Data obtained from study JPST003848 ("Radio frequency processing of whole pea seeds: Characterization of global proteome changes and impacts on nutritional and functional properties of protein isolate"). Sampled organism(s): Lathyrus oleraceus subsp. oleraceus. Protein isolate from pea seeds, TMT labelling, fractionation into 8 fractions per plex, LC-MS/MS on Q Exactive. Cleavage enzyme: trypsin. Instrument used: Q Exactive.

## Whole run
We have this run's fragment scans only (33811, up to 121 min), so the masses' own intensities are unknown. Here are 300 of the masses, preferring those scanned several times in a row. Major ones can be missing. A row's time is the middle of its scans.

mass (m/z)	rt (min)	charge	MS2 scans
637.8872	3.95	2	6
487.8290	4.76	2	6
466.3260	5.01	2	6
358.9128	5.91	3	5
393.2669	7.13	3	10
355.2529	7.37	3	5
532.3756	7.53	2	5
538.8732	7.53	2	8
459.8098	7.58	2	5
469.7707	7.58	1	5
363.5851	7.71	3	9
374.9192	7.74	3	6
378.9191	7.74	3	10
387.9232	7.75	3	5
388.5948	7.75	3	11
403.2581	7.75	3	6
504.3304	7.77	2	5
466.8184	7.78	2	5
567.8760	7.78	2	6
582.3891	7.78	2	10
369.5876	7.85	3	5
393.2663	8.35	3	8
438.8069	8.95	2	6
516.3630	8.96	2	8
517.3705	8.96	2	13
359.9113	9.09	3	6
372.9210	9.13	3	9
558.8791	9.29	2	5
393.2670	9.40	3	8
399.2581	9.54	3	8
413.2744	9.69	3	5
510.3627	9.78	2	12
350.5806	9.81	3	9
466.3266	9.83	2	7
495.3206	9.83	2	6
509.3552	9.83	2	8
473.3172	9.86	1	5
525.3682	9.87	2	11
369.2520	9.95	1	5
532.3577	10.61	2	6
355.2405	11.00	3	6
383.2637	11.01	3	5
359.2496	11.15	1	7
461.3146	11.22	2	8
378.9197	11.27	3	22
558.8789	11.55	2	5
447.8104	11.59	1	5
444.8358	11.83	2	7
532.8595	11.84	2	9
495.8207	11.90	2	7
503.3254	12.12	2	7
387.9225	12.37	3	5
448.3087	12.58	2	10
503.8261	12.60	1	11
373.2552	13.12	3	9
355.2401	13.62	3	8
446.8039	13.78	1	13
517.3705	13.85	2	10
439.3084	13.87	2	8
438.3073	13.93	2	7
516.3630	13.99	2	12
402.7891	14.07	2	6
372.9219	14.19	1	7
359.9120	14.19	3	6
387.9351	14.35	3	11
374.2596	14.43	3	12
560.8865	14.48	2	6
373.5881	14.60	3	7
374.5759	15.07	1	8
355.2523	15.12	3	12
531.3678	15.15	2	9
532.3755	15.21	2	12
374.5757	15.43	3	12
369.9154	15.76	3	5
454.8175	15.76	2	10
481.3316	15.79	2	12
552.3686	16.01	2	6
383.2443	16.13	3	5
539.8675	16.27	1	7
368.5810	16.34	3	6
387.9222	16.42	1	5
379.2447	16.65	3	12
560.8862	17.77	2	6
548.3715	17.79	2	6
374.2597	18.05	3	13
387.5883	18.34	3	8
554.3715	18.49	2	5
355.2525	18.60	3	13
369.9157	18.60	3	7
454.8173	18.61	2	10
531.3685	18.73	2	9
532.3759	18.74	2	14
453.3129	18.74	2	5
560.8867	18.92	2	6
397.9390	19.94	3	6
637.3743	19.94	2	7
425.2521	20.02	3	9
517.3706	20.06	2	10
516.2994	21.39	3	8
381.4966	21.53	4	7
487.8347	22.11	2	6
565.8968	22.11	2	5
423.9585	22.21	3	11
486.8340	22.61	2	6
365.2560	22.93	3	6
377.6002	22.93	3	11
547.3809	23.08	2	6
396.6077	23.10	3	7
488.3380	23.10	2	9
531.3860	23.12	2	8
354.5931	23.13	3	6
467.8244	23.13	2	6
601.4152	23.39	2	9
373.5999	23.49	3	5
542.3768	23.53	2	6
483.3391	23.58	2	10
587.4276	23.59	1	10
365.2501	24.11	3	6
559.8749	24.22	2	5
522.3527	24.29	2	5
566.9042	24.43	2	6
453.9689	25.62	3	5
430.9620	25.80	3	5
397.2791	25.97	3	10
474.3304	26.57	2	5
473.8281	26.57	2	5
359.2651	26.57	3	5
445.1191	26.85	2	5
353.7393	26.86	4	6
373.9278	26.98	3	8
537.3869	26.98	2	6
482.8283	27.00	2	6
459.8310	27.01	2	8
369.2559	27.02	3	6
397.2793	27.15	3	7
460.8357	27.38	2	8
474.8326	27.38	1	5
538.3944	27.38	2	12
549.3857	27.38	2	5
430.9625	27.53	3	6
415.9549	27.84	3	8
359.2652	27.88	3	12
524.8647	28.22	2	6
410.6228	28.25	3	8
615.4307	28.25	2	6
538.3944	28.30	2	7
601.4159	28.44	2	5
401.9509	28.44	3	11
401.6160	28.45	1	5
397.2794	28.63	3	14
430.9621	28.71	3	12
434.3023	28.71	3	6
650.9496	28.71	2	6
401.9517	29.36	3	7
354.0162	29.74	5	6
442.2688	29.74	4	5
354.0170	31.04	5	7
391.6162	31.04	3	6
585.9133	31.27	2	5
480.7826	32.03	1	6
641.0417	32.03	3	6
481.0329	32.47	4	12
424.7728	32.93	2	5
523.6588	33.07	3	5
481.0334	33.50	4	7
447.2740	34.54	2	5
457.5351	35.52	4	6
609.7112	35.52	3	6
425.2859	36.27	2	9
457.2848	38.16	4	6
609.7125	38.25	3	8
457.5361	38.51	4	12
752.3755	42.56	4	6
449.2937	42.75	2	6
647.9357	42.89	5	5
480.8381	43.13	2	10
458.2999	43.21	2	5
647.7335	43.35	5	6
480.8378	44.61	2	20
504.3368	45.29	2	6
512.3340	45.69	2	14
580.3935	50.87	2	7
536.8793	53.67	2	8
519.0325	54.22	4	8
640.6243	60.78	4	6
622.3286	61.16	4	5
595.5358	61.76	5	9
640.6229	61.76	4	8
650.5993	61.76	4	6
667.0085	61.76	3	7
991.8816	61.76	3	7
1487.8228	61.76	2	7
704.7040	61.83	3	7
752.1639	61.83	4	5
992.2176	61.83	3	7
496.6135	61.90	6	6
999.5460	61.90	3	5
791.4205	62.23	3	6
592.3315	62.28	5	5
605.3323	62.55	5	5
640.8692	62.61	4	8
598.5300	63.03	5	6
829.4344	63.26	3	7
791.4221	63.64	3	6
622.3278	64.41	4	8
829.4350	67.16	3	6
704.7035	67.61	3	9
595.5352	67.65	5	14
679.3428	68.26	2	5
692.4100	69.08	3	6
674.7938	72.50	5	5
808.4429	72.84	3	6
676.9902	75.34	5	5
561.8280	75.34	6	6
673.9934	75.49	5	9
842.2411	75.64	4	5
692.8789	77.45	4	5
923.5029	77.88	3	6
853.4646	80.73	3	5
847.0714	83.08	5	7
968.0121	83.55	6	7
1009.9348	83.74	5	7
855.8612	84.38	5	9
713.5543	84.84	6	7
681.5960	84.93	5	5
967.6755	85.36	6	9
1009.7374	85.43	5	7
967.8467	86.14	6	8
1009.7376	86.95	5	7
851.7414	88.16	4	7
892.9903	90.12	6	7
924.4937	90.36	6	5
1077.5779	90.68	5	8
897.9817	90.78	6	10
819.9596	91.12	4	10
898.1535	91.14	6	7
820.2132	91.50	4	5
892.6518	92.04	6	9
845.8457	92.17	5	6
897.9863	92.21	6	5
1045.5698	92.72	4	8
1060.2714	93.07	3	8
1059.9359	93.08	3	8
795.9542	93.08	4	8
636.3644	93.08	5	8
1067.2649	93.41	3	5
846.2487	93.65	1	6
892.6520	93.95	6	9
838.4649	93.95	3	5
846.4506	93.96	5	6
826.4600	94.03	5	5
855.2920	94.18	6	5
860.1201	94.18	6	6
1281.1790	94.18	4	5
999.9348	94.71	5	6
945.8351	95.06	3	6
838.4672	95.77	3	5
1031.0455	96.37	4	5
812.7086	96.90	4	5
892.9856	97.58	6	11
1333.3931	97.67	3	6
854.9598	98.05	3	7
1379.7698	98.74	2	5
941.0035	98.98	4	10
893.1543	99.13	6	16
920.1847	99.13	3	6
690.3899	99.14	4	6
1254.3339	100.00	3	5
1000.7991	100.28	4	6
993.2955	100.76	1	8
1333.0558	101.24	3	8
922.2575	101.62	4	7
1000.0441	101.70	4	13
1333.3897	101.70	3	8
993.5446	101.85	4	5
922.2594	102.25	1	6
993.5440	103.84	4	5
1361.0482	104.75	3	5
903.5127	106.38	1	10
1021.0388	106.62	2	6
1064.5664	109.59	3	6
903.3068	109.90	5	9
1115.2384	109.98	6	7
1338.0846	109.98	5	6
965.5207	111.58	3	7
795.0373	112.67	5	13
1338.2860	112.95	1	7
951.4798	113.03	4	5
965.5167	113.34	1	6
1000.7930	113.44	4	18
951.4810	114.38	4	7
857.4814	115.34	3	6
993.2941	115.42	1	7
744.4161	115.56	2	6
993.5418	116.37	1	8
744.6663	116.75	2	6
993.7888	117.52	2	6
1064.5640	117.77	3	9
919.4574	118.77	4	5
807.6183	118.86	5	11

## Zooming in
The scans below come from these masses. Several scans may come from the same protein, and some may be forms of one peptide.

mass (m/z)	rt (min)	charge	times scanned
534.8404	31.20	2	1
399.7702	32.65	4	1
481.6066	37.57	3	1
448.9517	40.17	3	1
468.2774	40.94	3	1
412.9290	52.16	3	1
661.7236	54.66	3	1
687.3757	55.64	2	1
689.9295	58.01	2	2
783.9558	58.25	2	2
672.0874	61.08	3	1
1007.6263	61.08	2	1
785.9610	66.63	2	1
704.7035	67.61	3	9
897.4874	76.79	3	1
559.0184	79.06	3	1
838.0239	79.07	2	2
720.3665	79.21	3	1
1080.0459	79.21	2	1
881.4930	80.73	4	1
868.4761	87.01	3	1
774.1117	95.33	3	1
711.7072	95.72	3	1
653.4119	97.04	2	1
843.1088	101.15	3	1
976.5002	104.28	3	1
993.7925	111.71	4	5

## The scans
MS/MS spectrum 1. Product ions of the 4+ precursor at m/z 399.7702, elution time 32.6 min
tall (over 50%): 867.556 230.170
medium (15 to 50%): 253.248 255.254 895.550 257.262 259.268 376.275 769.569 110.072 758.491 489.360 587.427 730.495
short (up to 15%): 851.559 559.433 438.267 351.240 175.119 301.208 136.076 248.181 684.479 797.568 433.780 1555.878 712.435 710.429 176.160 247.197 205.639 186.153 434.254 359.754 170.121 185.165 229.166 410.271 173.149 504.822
Leading candidate: (tmt)-K(tmt)NGHIVIK(tmt) (prob. 99%)
Source protein: Eukaryotic translation initiation factor 5A (KIW84_023727, A0A9D4YDP5)
Annotation: 110.072 is imm(H), 230.170 is intact tag, 351.240 is b2 2+, 376.275 is y1, 489.360 is y2, 504.822 is b5 2+, 559.433 is a1, 587.427 is b1, 684.479 is y4-NH3, 730.495 is a3, 758.491 is b3, 867.556 is a4, 895.550 is b4

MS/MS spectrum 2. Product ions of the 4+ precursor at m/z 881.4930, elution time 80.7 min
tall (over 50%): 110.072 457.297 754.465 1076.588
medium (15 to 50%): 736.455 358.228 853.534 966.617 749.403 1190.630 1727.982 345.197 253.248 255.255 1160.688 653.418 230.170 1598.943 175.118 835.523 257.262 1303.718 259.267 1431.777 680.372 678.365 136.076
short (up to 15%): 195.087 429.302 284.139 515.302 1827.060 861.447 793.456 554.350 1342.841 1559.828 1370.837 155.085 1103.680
Leading candidate: (tmt)-QVPVTVLHGPIIDEVHQQINPWIYQITR (prob. 99%)
Source protein: Alpha-mannosidase (KIW84_033128, A0A9D4XW30)
Annotation: 110.072 is imm(H), 136.076 is imm(Y), 175.118 is y1, 195.087 is int HG, 230.170 is intact tag, 284.139 is int PW, 358.228 is b1, 429.302 is a2, 457.297 is b2, 554.350 is b3, 653.418 is b4, 680.372 is y5, 736.455 is b5-H2O, 754.465 is b5, 793.456 is y6, 835.523 is b6-H2O, 853.534 is b6, 966.617 is b7, 1076.588 is y8, 1103.680 is b8, 1160.688 is b9, 1190.630 is y9, 1303.718 is y10, 1342.841 is a11, 1370.837 is b11, 1431.777 is y11, 1559.828 is y12, 1598.943 is b13, 1727.982 is b14, 1827.060 is b15

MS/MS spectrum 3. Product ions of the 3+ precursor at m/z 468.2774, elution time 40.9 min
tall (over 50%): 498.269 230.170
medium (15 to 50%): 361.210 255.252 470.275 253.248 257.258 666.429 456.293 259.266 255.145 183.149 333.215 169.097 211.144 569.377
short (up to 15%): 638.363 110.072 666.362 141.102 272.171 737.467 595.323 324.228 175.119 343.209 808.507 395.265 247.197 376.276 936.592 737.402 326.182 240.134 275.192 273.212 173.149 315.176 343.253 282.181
Leading candidate: (tmt)-MHPAAPLLAPR (prob. 99%)
Source protein: Cytochrome P450 71A1 (KIW84_053466, A0A9D4WSV0)
Annotation: 110.072 is imm(H), 141.102 is int PA-CO, 169.097 is int PA, 175.119 is y1, 183.149 is int PL-CO, 211.144 is int PL, 230.170 is intact tag, 240.134 is int PAA, 255.145 is y2-NH3, 272.171 is y2, 282.181 is int APL, 324.228 is int PLL, 326.182 is y3-NH3, 333.215 is a1, 343.209 is y3, 361.210 is b1, 395.265 is int APLL, 456.293 is y4, 470.275 is a2, 498.269 is b2, 569.377 is y5, 595.323 is b3, 638.363 is a4, 666.362 is b4, 666.429 is y6, 737.402 is b5, 737.467 is y7, 808.507 is y8

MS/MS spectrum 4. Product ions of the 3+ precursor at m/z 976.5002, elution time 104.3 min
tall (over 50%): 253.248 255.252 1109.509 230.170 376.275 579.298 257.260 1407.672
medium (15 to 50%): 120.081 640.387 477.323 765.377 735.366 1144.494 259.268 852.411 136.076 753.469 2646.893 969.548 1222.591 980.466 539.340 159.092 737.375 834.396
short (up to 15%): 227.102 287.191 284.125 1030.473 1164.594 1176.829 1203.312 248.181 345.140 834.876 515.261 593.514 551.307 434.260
Leading candidate: (tmt)-GYEWSQELQGFVSAFSELYTK(tmt) (prob. 99%)
Source protein: COP9 signalosome complex subunit 8 (KIW84_015797, A0A9D5H172)
Annotation: 120.081 is imm(F), 136.076 is imm(Y), 159.092 is imm(W), 230.170 is intact tag, 287.191 is b1, 345.140 is int SQE, 376.275 is y1, 477.323 is y2, 551.307 is a3, 579.298 is b3, 640.387 is y3, 753.469 is y4, 765.377 is b4, 834.396 is b5-H2O, 852.411 is b5, 969.548 is y6, 980.466 is b6, 1109.509 is b7, 1222.591 is b8, 1407.672 is b10

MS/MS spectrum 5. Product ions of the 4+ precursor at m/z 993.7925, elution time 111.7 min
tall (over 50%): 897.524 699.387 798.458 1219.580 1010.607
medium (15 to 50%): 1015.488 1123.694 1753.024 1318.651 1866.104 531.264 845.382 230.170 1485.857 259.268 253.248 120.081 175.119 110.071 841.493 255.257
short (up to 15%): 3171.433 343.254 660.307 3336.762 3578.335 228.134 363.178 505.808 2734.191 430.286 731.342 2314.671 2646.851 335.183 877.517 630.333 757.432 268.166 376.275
Leading candidate: unassigned
Part of the spectrum fits: (tmt)-LSPGDVVIIPAGHPVAISASSNLNLVGFGINAENNQR, 4+, precursor 993.29. Ions: 175.119 is y1, 430.286 is b2, 531.264 is y4, 660.307 is y5, 699.387 is b5, 731.342 is y6, 798.458 is b6, 845.382 is y7, 897.524 is b7, 1010.607 is b8, 1015.488 is y9, 1123.694 is b9, 1219.580 is y11, 1318.651 is y12, 1485.857 is b13, 1753.024 is b16, 1866.104 is b17

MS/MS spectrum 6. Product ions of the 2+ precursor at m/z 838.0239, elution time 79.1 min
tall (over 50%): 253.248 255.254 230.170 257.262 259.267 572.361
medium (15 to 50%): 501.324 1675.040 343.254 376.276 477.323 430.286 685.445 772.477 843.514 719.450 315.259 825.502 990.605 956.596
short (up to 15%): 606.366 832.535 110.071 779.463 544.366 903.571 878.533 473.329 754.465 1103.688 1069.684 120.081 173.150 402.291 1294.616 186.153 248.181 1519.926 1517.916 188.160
Leading candidate: (tmt)-LSAAISAIIETK(tmt) (prob. 99%)
Source protein: Phenylpyruvate tautomerase (KIW84_076784, A0A9D5A2T7)
Annotation: 230.170 is intact tag, 315.259 is a1, 343.254 is b1, 376.276 is y1, 402.291 is a2, 430.286 is b2, 473.329 is a3, 477.323 is y2, 501.324 is b3, 544.366 is a4, 572.361 is b4, 606.366 is y3, 685.445 is b5, 719.450 is y4, 754.465 is b6-H2O, 772.477 is b6, 825.502 is b7-H2O, 832.535 is y5, 843.514 is b7, 903.571 is y6, 956.596 is b8, 990.605 is y7, 1069.684 is b9, 1103.688 is y8, 1675.040 is prec

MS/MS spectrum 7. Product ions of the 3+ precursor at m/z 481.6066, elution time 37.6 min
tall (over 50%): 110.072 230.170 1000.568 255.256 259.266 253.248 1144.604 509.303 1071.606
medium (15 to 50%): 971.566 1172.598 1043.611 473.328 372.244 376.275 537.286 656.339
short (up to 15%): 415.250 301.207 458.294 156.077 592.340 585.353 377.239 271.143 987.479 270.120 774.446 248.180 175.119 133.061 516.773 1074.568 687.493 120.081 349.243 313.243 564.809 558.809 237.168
Leading candidate: (tmt)-ANAVLQAHFSR (prob. 90%)
Source protein: RNA helicase (KIW84_024344, A0A9D4YFG1)
Annotation: 110.072 is imm(H), 120.081 is imm(F), 175.119 is y1, 230.170 is intact tag, 301.207 is b1, 415.250 is b2, 458.294 is a3, 585.353 is b4

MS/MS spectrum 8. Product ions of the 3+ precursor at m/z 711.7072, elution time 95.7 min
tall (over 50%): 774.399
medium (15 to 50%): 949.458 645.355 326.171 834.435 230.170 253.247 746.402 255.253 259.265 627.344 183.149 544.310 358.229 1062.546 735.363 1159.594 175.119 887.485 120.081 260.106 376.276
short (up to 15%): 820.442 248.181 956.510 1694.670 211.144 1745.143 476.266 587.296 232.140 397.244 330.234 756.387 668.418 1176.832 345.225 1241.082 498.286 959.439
Leading candidate: (tmt)-GAWTELSPLDVMQMLGR (prob. 99%)
Source protein: RNA helicase (KIW84_024344, A0A9D4YFG1)
Annotation: 175.119 is y1, 183.149 is int PL-CO, 211.144 is int PL, 230.170 is intact tag, 232.140 is y2, 260.106 is int MQ, 326.171 is int PLD, 330.234 is a2, 345.225 is y3, 358.229 is b2, 476.266 is y4, 544.310 is b3, 587.296 is y5-NH3, 627.344 is b4-H2O, 645.355 is b4, 735.363 is y6, 746.402 is a5, 756.387 is b5-H2O, 774.399 is b5, 834.435 is y7, 887.485 is b6, 949.458 is y8, 956.510 is b7-H2O, 1062.546 is y9, 1159.594 is y10

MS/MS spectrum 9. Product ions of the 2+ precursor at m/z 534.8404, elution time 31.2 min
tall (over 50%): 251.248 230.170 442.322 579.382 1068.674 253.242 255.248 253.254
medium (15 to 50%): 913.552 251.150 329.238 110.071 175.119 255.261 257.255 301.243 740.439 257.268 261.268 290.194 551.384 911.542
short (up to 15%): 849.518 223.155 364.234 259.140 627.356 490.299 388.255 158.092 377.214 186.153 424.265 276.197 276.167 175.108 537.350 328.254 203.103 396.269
Leading candidate: (tmt)-VLHITTR (prob. 99%)
Source protein: 40S ribosomal protein S20-2 (KIW84_056810, A0A9D4WZC0)
Annotation: 110.071 is imm(H), 158.092 is y1-NH3, 175.119 is y1, 230.170 is intact tag, 259.140 is y2-NH3, 276.167 is y2, 301.243 is a1, 329.238 is b1, 364.234 is int LHI, 377.214 is y3, 388.255 is b5-H2O 2+, 442.322 is b2, 490.299 is y4, 551.384 is a3, 579.382 is b3, 627.356 is y5, 740.439 is y6, 1068.674 is prec

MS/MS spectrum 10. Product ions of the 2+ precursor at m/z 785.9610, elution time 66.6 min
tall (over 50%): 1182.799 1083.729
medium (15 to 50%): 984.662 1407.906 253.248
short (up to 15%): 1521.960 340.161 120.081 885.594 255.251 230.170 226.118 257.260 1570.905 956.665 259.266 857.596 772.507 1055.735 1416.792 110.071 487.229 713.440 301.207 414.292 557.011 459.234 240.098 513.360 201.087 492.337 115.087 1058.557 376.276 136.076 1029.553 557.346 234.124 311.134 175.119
Leading candidate: (tmt)-ALVAEVVGNLSNR (prob. 90%)
Source protein: RNA helicase (KIW84_024344, A0A9D4YFG1)
Annotation: 175.119 is y1, 230.170 is intact tag, 301.207 is b1, 414.292 is b2, 513.360 is b3, 713.440 is b5, 1058.557 is y10, 1570.905 is prec

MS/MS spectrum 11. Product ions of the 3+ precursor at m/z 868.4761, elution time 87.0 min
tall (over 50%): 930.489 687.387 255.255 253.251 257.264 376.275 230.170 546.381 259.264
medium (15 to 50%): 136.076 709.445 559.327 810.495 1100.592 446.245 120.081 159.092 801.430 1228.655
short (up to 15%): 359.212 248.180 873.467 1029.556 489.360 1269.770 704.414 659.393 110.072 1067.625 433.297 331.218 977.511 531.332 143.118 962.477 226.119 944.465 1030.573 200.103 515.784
Leading candidate: (tmt)-ESLQWGLAAGLYSGLTYGMK(tmt) (prob. 40%)
Annotation: 136.076 is imm(Y), 159.092 is imm(W), 200.103 is int AAG, 230.170 is intact tag, 331.218 is a1, 359.212 is b1, 376.275 is y1, 446.245 is b2, 531.332 is a3, 559.327 is b3, 659.393 is a4, 687.387 is b4, 873.467 is b5, 930.489 is b6

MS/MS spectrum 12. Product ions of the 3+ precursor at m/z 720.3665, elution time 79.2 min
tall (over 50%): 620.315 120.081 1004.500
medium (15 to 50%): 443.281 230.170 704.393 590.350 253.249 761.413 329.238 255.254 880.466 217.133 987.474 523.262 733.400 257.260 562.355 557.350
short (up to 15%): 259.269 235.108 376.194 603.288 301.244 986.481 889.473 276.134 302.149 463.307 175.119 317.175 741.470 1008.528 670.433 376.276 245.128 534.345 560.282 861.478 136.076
Leading candidate: (tmt)-VNFNGQDFQFIPFGSGR (prob. 99%)
Source protein: Cytochrome P450 71A1 (KIW84_053466, A0A9D4WSV0)
Annotation: 120.081 is imm(F), 175.119 is y1, 217.133 is int PF-CO, 230.170 is intact tag, 245.128 is int PF, 276.134 is int FQ, 301.244 is a1, 302.149 is y3-NH3, 329.238 is b1, 376.194 is y4, 443.281 is b2, 523.262 is y5, 562.355 is a3, 590.350 is b3, 603.288 is y6-NH3, 620.315 is y6, 704.393 is b4, 733.400 is y7, 761.413 is b5, 861.478 is a6, 880.466 is y8, 889.473 is b6, 986.481 is b7-H2O, 987.474 is b7-NH3, 1004.500 is b7, 1008.528 is y9

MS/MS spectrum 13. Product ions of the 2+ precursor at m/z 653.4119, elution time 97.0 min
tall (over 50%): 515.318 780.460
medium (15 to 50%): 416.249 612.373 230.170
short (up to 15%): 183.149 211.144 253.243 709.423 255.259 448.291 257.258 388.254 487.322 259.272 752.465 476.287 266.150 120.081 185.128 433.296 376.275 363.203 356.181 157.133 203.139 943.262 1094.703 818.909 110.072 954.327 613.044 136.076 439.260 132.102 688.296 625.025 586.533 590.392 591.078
Leading candidate: (tmt)-WVPPAPIIAL (prob. 99%)
Source protein: Uncharacterized protein (KIW84_040508, A0A9D5AN37)
Annotation: 132.102 is y1, 183.149 is int PI-CO, 185.128 is y2-H2O, 203.139 is y2, 211.144 is int PI, 230.170 is intact tag, 266.150 is int PPA, 363.203 is int PPAP, 388.254 is a1, 416.249 is b1, 476.287 is int PPAPI, 487.322 is a2, 515.318 is b2, 612.373 is b3, 709.423 is b4, 752.465 is a5, 780.460 is b5

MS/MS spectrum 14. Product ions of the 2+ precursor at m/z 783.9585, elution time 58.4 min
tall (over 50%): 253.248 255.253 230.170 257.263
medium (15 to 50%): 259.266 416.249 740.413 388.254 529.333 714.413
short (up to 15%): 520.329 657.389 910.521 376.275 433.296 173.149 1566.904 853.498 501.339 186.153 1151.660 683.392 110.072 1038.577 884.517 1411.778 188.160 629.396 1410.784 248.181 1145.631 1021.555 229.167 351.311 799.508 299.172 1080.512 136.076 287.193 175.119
Leading candidate: (tmt)-GELQVAGK(tmt)ER with a sodium ion in place of a proton (+21.982 Da); the site is not settled (prob. 40%)
Source protein: C2H2-type domain-containing protein (KIW84_011028, A0A9D4YMH2), if the peptide is right
Annotation: 175.119 is y1, 230.170 is intact tag, 287.193 is b1, 657.389 is b4, 683.392 is y3, 740.413 is y4, 884.517 is b7, 910.521 is y6, 1021.555 is y7-NH3, 1038.577 is y7, 1151.660 is y8

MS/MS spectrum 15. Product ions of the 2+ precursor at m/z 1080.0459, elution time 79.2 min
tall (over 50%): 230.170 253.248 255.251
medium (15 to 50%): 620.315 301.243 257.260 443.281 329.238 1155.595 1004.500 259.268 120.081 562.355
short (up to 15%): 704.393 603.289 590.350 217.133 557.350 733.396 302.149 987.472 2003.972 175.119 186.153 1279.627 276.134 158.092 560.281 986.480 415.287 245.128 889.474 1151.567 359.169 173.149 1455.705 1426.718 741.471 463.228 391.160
The same neutral mass as scan 12, at another charge and at about the same time. Shared peaks include scan 12's b2, b3, b4, b6, b7, y1, y6 and y7.
Leading candidate: (tmt)-VNFNGQDFQFIPFGSGR (prob. 99%)
Source protein: Cytochrome P450 71A1 (KIW84_053466, A0A9D4WSV0)
Annotation: 120.081 is imm(F), 158.092 is y1-NH3, 175.119 is y1, 217.133 is int PF-CO, 230.170 is intact tag, 245.128 is int PF, 276.134 is int FQ, 301.243 is a1, 302.149 is y3-NH3, 329.238 is b1, 359.169 is y4-NH3, 391.160 is int QDF, 415.287 is a2, 443.281 is b2, 562.355 is a3, 590.350 is b3, 603.289 is y6-NH3, 620.315 is y6, 704.393 is b4, 733.396 is y7, 889.474 is b6, 986.480 is b7-H2O, 987.472 is b7-NH3, 1004.500 is b7, 1151.567 is b8, 1155.595 is y10, 1279.627 is b9, 1455.705 is y13

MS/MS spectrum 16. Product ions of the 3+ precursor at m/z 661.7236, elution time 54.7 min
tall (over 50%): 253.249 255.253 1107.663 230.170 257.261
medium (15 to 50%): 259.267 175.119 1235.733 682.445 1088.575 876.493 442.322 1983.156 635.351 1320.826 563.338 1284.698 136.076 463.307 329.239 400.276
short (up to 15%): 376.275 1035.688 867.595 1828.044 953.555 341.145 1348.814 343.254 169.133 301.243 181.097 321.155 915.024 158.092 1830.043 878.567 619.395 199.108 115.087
Leading candidate: (tmt)-VLTRPVPDQLPTVYR (prob. 99%)
Source protein: Prohibitin (KIW84_073807, A0A9D4VPM9)
Annotation: 136.076 is imm(Y), 158.092 is y1-NH3, 175.119 is y1, 230.170 is intact tag, 301.243 is a1, 321.155 is y2-NH3, 329.239 is b1, 341.145 is int PDQ, 442.322 is b2, 635.351 is y5, 682.445 is b4-NH3, 876.493 is y7, 878.567 is b6-NH3, 1088.575 is y9, 1107.663 is b8, 1235.733 is b9, 1284.698 is y11, 1320.826 is a10, 1348.814 is b10, 1983.156 is prec

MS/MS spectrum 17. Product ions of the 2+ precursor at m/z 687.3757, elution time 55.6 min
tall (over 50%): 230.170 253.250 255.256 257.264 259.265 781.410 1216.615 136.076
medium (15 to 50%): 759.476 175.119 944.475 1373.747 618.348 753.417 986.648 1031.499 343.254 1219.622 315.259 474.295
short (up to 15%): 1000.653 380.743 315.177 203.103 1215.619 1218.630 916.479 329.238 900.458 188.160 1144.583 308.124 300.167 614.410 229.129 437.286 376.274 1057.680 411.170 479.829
Leading candidate: (tmt)-LMSGYYLAAR (prob. 99%)
Source protein: Alpha-mannosidase (KIW84_033128, A0A9D4XW30)
Annotation: 136.076 is imm(Y), 175.119 is y1, 229.129 is y2-NH3, 230.170 is intact tag, 300.167 is y3-NH3, 308.124 is int SGY, 315.259 is a1, 343.254 is b1, 474.295 is b2, 618.348 is b4, 753.417 is a5, 781.410 is b5, 900.458 is y8, 916.479 is a6, 944.475 is b6, 1031.499 is y9, 1373.747 is prec

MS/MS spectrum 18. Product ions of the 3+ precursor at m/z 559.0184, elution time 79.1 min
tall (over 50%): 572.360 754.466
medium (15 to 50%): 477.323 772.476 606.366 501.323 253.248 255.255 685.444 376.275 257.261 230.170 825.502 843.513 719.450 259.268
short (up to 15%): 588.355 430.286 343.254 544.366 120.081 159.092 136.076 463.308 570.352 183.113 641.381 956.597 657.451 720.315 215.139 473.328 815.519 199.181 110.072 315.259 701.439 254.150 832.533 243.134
Same neutral mass as scan 6, at another charge and at about the same time. Shared peaks include scan 6's b6, b7, b8, y1, y2, y3, y4 and y5.
Leading candidate: (tmt)-LSAAISAIIETK(tmt) (prob. 99%)
Source protein: Phenylpyruvate tautomerase (KIW84_076784, A0A9D5A2T7)
Annotation: 215.139 is int IE-CO, 230.170 is intact tag, 243.134 is int IE, 315.259 is a1, 343.254 is b1, 376.275 is y1, 430.286 is b2, 473.328 is a3, 477.323 is y2, 501.323 is b3, 544.366 is a4, 572.360 is b4, 588.355 is y3-H2O, 606.366 is y3, 657.451 is a5, 685.444 is b5, 701.439 is y4-H2O, 719.450 is y4, 754.466 is b6-H2O, 772.476 is b6, 815.519 is a7, 825.502 is b7-H2O, 832.533 is y5, 843.513 is b7, 956.597 is b8

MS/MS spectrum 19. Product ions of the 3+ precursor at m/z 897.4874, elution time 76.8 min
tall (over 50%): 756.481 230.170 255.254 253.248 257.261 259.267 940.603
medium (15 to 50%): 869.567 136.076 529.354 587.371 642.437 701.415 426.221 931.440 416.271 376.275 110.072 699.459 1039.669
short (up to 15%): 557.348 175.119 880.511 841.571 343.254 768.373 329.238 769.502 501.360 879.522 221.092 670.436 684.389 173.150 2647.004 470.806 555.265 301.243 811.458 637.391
Leading candidate: (tmt)-VSIIGGLAVYGATNTLYNVEGGHR (prob. 99%)
Source protein: Prohibitin (KIW84_073807, A0A9D4VPM9)
Annotation: 110.072 is imm(H), 136.076 is imm(Y), 175.119 is y1, 221.092 is int YG, 230.170 is intact tag, 301.243 is a1, 329.238 is b1, 416.271 is b2, 426.221 is y4, 501.360 is a3, 529.354 is b3, 555.265 is y5, 642.437 is b4, 699.459 is b5, 756.481 is b6, 768.373 is y7, 841.571 is a7, 869.567 is b7, 931.440 is y8, 940.603 is b8, 1039.669 is b9

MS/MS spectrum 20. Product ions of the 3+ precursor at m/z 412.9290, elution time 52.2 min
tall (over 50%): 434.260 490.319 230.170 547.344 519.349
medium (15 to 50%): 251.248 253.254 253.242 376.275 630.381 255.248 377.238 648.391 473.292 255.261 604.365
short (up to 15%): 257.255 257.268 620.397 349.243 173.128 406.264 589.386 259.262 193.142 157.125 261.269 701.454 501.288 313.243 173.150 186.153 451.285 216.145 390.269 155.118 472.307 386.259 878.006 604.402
Leading candidate: (tmt)-FGLTVNK(tmt) (prob. 99%)
Source protein: Cytochrome P450 71A1 (KIW84_053466, A0A9D4WSV0)
Annotation: 230.170 is intact tag, 349.243 is a1, 376.275 is y1, 377.238 is b1, 406.264 is a2, 434.260 is b2, 472.307 is y2-H2O, 473.292 is y2-NH3, 490.319 is y2, 519.349 is a3, 547.344 is b3, 589.386 is y3, 620.397 is a4, 630.381 is b4-H2O, 648.391 is b4

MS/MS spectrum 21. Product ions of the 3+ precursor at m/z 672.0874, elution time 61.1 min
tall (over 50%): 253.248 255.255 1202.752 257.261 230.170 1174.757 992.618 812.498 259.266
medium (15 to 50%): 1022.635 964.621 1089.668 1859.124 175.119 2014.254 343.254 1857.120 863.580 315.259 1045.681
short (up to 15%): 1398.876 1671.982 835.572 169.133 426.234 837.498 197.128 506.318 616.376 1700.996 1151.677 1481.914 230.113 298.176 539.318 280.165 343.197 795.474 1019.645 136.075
Leading candidate: (tmt)-LYK(tmt)EPIPVTQLVR (prob. 99%)
Source protein: Proteasome subunit alpha type (KIW84_010262, A0A9D4YJD4)
Annotation: 136.075 is imm(Y), 169.133 is int PV-CO, 175.119 is y1, 197.128 is int PV, 230.113 is int TQ, 230.170 is intact tag, 280.165 is int PVT-H2O, 298.176 is int PVT, 315.259 is a1, 343.197 is int TQL, 343.254 is b1, 426.234 is int PVTQ, 506.318 is b2, 539.318 is int PVTQL, 616.376 is y5, 795.474 is y7-NH3, 812.498 is y7, 835.572 is a3, 863.580 is b3, 964.621 is a4, 992.618 is b4, 1022.635 is y9, 1089.668 is b5, 1151.677 is y10, 1174.757 is a6, 1202.752 is b6, 1398.876 is b8, 1481.914 is b9-H2O, 2014.254 is prec

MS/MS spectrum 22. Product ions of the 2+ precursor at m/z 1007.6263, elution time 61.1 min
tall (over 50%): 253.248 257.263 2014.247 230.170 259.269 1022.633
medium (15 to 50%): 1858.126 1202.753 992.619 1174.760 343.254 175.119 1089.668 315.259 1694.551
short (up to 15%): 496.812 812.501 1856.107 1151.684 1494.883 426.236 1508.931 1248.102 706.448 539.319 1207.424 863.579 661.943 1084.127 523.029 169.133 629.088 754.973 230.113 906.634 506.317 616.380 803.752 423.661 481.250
The same neutral mass as scan 21, in a different charge state and at about the same time. Shared peaks include that scan's b4, b5, b6, y1, y5, y7, y9 and y10.
Leading candidate: (tmt)-LYK(tmt)EPIPVTQLVR (prob. 99%)
Source protein: Proteasome subunit alpha type (KIW84_010262, A0A9D4YJD4)
Annotation: 175.119 is y1, 230.170 is intact tag, 315.259 is a1, 343.254 is b1, 426.236 is int PVTQ, 506.317 is b2, 539.319 is int PVTQL, 616.380 is y5, 754.973 is y11 2+, 812.501 is y7, 863.579 is b3, 992.619 is b4, 1022.633 is y9, 1089.668 is b5, 1151.684 is y10, 1174.760 is a6, 1202.753 is b6, 1508.931 is y11, 2014.247 is prec

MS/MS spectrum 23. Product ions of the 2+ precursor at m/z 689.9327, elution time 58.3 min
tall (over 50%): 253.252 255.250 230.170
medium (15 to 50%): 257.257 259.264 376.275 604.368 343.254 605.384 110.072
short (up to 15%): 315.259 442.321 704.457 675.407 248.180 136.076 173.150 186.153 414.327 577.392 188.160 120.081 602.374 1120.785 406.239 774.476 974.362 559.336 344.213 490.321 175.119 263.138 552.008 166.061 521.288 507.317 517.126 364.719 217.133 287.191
Leading candidate: (tmt)-IVYVAPMK(tmt) (prob. 99%)
Source protein: RNA helicase (KIW84_024344, A0A9D4YFG1)
Annotation: 136.076 is imm(Y), 230.170 is intact tag, 315.259 is a1, 343.254 is b1, 376.275 is y1, 414.327 is a2, 442.321 is b2, 507.317 is y2, 577.392 is a3, 604.368 is y3, 605.384 is b3, 675.407 is y4, 704.457 is b4, 774.476 is y5

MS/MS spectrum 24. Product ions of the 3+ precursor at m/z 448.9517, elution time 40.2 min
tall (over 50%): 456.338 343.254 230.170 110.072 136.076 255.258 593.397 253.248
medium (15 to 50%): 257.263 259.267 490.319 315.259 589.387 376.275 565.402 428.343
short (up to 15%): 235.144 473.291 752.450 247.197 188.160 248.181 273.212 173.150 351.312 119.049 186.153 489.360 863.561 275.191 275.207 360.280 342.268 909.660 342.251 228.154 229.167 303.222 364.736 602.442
Leading candidate: (tmt)-LIHYVNK(tmt) (prob. 99%)
Source protein: Alpha-mannosidase (KIW84_033128, A0A9D4XW30)
Annotation: 110.072 is imm(H), 136.076 is imm(Y), 230.170 is intact tag, 315.259 is a1, 343.254 is b1, 376.275 is y1, 428.343 is a2, 456.338 is b2, 473.291 is y2-NH3, 490.319 is y2, 565.402 is a3, 589.387 is y3, 593.397 is b3, 752.450 is y4

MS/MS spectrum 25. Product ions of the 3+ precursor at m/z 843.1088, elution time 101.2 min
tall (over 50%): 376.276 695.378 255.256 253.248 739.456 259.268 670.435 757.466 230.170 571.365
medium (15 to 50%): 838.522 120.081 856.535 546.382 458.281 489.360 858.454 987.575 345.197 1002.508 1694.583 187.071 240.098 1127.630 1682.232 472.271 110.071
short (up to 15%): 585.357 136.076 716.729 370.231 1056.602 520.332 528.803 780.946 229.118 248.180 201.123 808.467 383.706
Leading candidate: [+229.1629]-DLIVSVMSAMGEEQIC[+45.9877]GLK[+229.1629] (prob. 90%)
Source protein: Eukaryotic translation initiation factor 5A (KIW84_023727, A0A9D4YDP5)
Annotation: 187.071 is int GE, 230.170 is intact tag, 345.197 is b1, 376.276 is y1, 458.281 is b2, 489.360 is y2, 546.382 is y3, 571.365 is b3, 670.435 is b4, 695.378 is y4, 739.456 is b5-H2O, 757.466 is b5, 808.467 is y5, 838.522 is b6-H2O, 856.535 is b6, 987.575 is b7, 1056.602 is b8-H2O, 1127.630 is b9-H2O

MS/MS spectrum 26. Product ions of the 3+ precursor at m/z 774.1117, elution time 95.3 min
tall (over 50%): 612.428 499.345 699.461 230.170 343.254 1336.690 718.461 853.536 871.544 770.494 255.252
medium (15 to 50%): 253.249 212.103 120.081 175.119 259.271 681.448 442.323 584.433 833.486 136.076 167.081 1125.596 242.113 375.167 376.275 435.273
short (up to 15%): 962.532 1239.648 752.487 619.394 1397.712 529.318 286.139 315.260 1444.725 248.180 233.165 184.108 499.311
Leading candidate: (tmt)-LVGLSATLPNYEDVALFLR (prob. 99%)
Source protein: RNA helicase (KIW84_024344, A0A9D4YFG1)
Annotation: 120.081 is imm(F), 136.076 is imm(Y), 175.119 is y1, 184.108 is int PN-CO, 212.103 is int PN, 230.170 is intact tag, 286.139 is int DVA, 315.260 is a1, 343.254 is b1, 375.167 is int PNY, 435.273 is y3, 442.323 is b2, 499.345 is b3, 584.433 is a4, 612.428 is b4, 619.394 is y5, 681.448 is b5-H2O, 699.461 is b5, 718.461 is y6, 752.487 is b6-H2O, 770.494 is b6, 833.486 is y7, 853.536 is b7-H2O, 871.544 is b7, 962.532 is y8, 1125.596 is y9, 1239.648 is y10, 1336.690 is y11

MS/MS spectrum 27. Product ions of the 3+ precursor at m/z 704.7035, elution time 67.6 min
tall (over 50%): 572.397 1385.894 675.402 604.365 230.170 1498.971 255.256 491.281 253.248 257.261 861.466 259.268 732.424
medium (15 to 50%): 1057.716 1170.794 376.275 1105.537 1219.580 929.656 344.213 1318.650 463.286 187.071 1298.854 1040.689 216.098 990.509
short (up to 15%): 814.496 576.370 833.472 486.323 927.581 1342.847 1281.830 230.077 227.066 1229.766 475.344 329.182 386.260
Leading candidate: no confident match
Part of the spectrum fits: (tmt)-NFLAGEEDNVISQIQK(tmt)PVK(tmt), 4+, precursor 704.91. Ions: 376.275 is y1, 475.344 is y2, 491.281 is b2, 572.397 is y3, 604.365 is b3, 675.402 is b4, 732.424 is b5, 861.466 is b6, 929.656 is y4, 990.509 is b7, 1057.716 is y5, 1105.537 is b8, 1170.794 is y6, 1219.580 is b9, 1298.854 is y7, 1318.650 is b10, 1385.894 is y8, 1498.971 is y9

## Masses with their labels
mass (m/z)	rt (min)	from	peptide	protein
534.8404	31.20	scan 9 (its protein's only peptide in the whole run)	(tmt)-VLHITTR	40S ribosomal protein S20-2 (A0A9D4WZC0) (rests on one peptide)
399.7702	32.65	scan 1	(tmt)-K(tmt)NGHIVIK(tmt)	Eukaryotic translation initiation factor 5A (A0A9D4YDP5)
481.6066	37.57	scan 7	(tmt)-ANAVLQAHFSR	RNA helicase (A0A9D4YFG1)
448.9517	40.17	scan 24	(tmt)-LIHYVNK(tmt)	Alpha-mannosidase (A0A9D4XW30)
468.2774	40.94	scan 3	(tmt)-MHPAAPLLAPR	Cytochrome P450 71A1 (A0A9D4WSV0)
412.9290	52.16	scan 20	(tmt)-FGLTVNK(tmt)	Cytochrome P450 71A1 (A0A9D4WSV0)
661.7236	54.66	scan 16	(tmt)-VLTRPVPDQLPTVYR	Prohibitin (A0A9D4VPM9)
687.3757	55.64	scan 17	(tmt)-LMSGYYLAAR	Alpha-mannosidase (A0A9D4XW30)
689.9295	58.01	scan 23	(tmt)-IVYVAPMK(tmt)	RNA helicase (A0A9D4YFG1)
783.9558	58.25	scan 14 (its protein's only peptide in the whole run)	(tmt)-GELQVAGK(tmt)ER, carrying a sodium ion in place of a proton (+21.982 Da) at an undetermined site (only a guess)	C2H2-type domain-containing protein (A0A9D4YMH2), if the peptide is right (rests on one peptide)
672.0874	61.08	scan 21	(tmt)-LYK(tmt)EPIPVTQLVR	Proteasome subunit alpha type (A0A9D4YJD4)
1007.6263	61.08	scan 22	(tmt)-LYK(tmt)EPIPVTQLVR	Proteasome subunit alpha type (A0A9D4YJD4)
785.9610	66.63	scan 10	(tmt)-ALVAEVVGNLSNR	RNA helicase (A0A9D4YFG1)
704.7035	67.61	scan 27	unknown	-
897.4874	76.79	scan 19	(tmt)-VSIIGGLAVYGATNTLYNVEGGHR	Prohibitin (A0A9D4VPM9)
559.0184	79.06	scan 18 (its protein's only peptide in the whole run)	(tmt)-LSAAISAIIETK(tmt)	Phenylpyruvate tautomerase (A0A9D5A2T7) (rests on one peptide)
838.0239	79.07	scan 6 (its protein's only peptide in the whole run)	(tmt)-LSAAISAIIETK(tmt)	Phenylpyruvate tautomerase (A0A9D5A2T7) (rests on one peptide)
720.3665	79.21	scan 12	(tmt)-VNFNGQDFQFIPFGSGR	Cytochrome P450 71A1 (A0A9D4WSV0)
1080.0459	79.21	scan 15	(tmt)-VNFNGQDFQFIPFGSGR	Cytochrome P450 71A1 (A0A9D4WSV0)
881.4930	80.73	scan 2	(tmt)-QVPVTVLHGPIIDEVHQQINPWIYQITR	Alpha-mannosidase (A0A9D4XW30)
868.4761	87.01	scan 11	(tmt)-ESLQWGLAAGLYSGLTYGMK(tmt) (only a guess)	-
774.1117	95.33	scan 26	(tmt)-LVGLSATLPNYEDVALFLR	RNA helicase (A0A9D4YFG1)
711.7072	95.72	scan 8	(tmt)-GAWTELSPLDVMQMLGR	RNA helicase (A0A9D4YFG1)
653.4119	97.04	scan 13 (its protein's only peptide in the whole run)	(tmt)-WVPPAPIIAL	Uncharacterized protein (A0A9D5AN37) (rests on one peptide)
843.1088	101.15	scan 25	[+229.1629]-DLIVSVMSAMGEEQIC[+45.9877]GLK[+229.1629]	Eukaryotic translation initiation factor 5A (A0A9D4YDP5)
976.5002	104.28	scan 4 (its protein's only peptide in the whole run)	(tmt)-GYEWSQELQGFVSAFSELYTK(tmt)	COP9 signalosome complex subunit 8 (A0A9D5H172) (rests on one peptide)
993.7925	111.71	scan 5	unknown	-

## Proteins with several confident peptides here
- Scans 1 and 25: 2 peptides of Eukaryotic translation initiation factor 5A (KIW84_023727, A0A9D4YDP5). These scans cover residues 29-36 and 136-154 of its 159 residues.
- Scans 2, 17 and 24: 3 peptides of Alpha-mannosidase (KIW84_033128, A0A9D4XW30). These scans cover residues 307-313, 372-381 and 665-692 of its 1015 residues.
- Scans 3, 12, 15 and 20: 3 peptides of Cytochrome P450 71A1 (KIW84_053466, A0A9D4WSV0). These scans cover residues 300-310, 359-375 and 420-426 of its 442 residues.
- Scans 7, 8, 10, 23 and 26: 5 peptides of RNA helicase (KIW84_024344, A0A9D4YFG1). These scans cover residues 579-599, 689-707, 880-896 and 1934-1944 of its 2185 residues.
- Scans 16 and 19: 2 peptides of Prohibitin (KIW84_073807, A0A9D4VPM9). These scans cover residues 22-45 and 104-118 of its 289 residues.